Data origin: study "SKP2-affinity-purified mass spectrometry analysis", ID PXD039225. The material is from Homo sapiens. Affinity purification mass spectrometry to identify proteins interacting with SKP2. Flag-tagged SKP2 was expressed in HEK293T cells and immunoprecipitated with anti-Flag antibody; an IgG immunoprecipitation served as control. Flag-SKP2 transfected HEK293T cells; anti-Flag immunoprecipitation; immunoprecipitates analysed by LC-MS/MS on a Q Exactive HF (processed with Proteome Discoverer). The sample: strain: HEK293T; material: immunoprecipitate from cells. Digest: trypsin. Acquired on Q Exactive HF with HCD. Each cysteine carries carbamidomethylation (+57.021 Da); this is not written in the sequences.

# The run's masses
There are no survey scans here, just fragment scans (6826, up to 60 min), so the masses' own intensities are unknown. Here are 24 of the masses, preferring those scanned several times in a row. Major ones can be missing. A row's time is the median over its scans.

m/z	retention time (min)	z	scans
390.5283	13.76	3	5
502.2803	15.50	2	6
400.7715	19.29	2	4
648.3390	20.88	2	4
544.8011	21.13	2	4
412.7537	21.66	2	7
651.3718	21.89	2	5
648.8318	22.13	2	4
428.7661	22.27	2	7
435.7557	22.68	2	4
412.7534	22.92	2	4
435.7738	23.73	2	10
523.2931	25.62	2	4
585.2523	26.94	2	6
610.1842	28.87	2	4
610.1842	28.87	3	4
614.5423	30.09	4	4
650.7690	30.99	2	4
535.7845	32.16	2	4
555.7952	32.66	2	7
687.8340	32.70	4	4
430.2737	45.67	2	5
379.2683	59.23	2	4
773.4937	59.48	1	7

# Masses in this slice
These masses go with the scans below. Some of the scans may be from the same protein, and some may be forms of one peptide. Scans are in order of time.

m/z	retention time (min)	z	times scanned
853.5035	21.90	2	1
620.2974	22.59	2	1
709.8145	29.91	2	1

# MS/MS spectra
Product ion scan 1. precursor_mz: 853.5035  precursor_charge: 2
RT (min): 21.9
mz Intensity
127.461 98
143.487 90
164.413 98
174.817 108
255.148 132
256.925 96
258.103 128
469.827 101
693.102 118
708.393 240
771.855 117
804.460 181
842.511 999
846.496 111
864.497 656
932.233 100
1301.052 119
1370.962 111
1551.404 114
Annotation: 842.511 (y7), 864.497 (b8)
Proposed sequence: (ac)-AEPVSPLKHFVLAKK [60%]

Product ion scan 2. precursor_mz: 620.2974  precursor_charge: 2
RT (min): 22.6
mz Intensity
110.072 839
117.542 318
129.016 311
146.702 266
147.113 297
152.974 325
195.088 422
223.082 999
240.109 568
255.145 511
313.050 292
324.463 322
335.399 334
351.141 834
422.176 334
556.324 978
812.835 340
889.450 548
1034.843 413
Annotation: 556.324 (y5), 889.450 (y8), 223.082 (b2), 351.141 (b3), 422.176 (b4), 255.145 (y2-NH3), 195.088 (a2), 110.072 (immonium H)
Proposed sequence: (fo)-GHQAFDVGQPR [35%]

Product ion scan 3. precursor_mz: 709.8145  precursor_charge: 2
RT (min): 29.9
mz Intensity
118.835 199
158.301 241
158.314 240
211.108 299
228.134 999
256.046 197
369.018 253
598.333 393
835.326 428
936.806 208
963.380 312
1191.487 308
Annotation: 1191.487 (y10), 228.134 (b2), 211.108 (b2-NH3)
Proposed sequence: NLHM(ox)EENTGETK [60%]

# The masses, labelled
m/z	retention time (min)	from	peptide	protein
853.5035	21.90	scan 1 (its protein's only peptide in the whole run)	(ac)-AEPVSPLKHFVLAKK (uncertain)	MFN1, if the peptide is right (rests on one peptide)
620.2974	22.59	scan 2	(fo)-GHQAFDVGQPR (only a guess)	IGF2R, if the peptide is right
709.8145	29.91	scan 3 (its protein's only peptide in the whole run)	NLHM(ox)EENTGETK (uncertain)	CENPE, if the peptide is right (rests on one peptide)